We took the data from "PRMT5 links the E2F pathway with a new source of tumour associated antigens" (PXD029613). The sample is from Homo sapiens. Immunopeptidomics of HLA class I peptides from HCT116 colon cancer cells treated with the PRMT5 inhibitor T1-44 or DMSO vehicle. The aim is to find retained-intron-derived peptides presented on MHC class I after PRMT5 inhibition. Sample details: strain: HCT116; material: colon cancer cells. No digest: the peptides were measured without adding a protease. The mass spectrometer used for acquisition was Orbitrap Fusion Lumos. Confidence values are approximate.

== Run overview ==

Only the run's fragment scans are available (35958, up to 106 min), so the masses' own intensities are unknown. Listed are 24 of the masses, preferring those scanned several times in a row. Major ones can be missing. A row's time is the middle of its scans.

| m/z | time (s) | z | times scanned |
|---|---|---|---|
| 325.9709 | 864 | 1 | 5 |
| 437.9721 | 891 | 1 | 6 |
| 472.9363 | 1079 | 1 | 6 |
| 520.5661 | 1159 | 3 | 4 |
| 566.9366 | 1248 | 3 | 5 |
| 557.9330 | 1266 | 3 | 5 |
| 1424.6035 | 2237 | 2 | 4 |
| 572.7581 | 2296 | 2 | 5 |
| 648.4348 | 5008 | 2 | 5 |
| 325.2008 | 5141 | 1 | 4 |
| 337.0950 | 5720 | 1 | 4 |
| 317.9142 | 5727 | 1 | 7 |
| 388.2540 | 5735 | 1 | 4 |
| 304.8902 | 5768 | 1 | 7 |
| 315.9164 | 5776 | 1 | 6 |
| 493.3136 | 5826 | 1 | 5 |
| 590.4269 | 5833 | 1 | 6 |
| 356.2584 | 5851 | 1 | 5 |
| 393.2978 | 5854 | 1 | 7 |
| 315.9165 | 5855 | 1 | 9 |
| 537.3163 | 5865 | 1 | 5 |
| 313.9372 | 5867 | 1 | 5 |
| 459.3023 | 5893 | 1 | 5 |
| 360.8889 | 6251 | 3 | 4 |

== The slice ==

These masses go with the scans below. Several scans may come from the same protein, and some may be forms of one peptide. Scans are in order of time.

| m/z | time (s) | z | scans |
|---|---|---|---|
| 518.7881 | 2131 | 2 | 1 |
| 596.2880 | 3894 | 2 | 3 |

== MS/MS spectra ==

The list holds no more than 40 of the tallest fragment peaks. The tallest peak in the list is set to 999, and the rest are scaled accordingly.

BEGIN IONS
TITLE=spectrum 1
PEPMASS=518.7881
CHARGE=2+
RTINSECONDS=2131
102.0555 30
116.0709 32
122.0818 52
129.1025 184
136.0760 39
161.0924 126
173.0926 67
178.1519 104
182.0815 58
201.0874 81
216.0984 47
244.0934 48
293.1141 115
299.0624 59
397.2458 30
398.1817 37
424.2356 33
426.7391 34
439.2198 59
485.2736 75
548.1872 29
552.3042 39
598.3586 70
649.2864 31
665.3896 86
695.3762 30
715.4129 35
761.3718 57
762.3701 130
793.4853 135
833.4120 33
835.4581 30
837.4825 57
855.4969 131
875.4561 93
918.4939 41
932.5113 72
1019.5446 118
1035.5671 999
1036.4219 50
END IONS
Best candidate: NEKLLKEY
Estimated probability: 99%
From: DNA topoisomerase 1 (TOP1, P11387)
Fragment matches: {"793.4853": "y6+", "855.4969": "b7+", "293.1141": "y2-H2O+", "665.3896": "y5+", "485.2736": "b4+", "598.3586": "b5+", "439.2198": "y3+", "182.0815": "y1+", "837.4825": "b7-H2O+", "244.0934": "b2+", "216.0984": "a2+", "136.0760": "immonium Y", "552.3042": "y4+", "102.0555": "immonium E", "397.2458": "y6++"}

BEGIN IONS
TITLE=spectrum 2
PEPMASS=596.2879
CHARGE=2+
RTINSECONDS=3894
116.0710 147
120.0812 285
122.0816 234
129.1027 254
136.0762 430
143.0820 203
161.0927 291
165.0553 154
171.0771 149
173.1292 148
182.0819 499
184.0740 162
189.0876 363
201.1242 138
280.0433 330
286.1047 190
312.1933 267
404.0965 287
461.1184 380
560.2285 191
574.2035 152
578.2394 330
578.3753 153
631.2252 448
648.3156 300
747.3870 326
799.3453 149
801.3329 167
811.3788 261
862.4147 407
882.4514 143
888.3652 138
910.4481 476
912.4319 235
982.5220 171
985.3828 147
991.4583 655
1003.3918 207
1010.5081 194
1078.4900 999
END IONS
Best candidate: LSEDVRFYY
Estimated probability: 99%
From: Transmembrane protein 131 (TMEM131, Q92545)
Fragment matches: {"1078.4900": "y8+", "991.4583": "y7+", "182.0819": "y1+", "136.0762": "immonium Y", "862.4147": "y6+", "747.3870": "y5+", "648.3156": "y4+", "120.0812": "immonium F", "1010.5081": "b8+", "173.1292": "a2+", "201.1242": "b2+"}

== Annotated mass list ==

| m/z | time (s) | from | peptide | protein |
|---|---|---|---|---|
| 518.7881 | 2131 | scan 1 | NEKLLKEY | TOP1 |
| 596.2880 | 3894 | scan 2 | LSEDVRFYY | TMEM131 |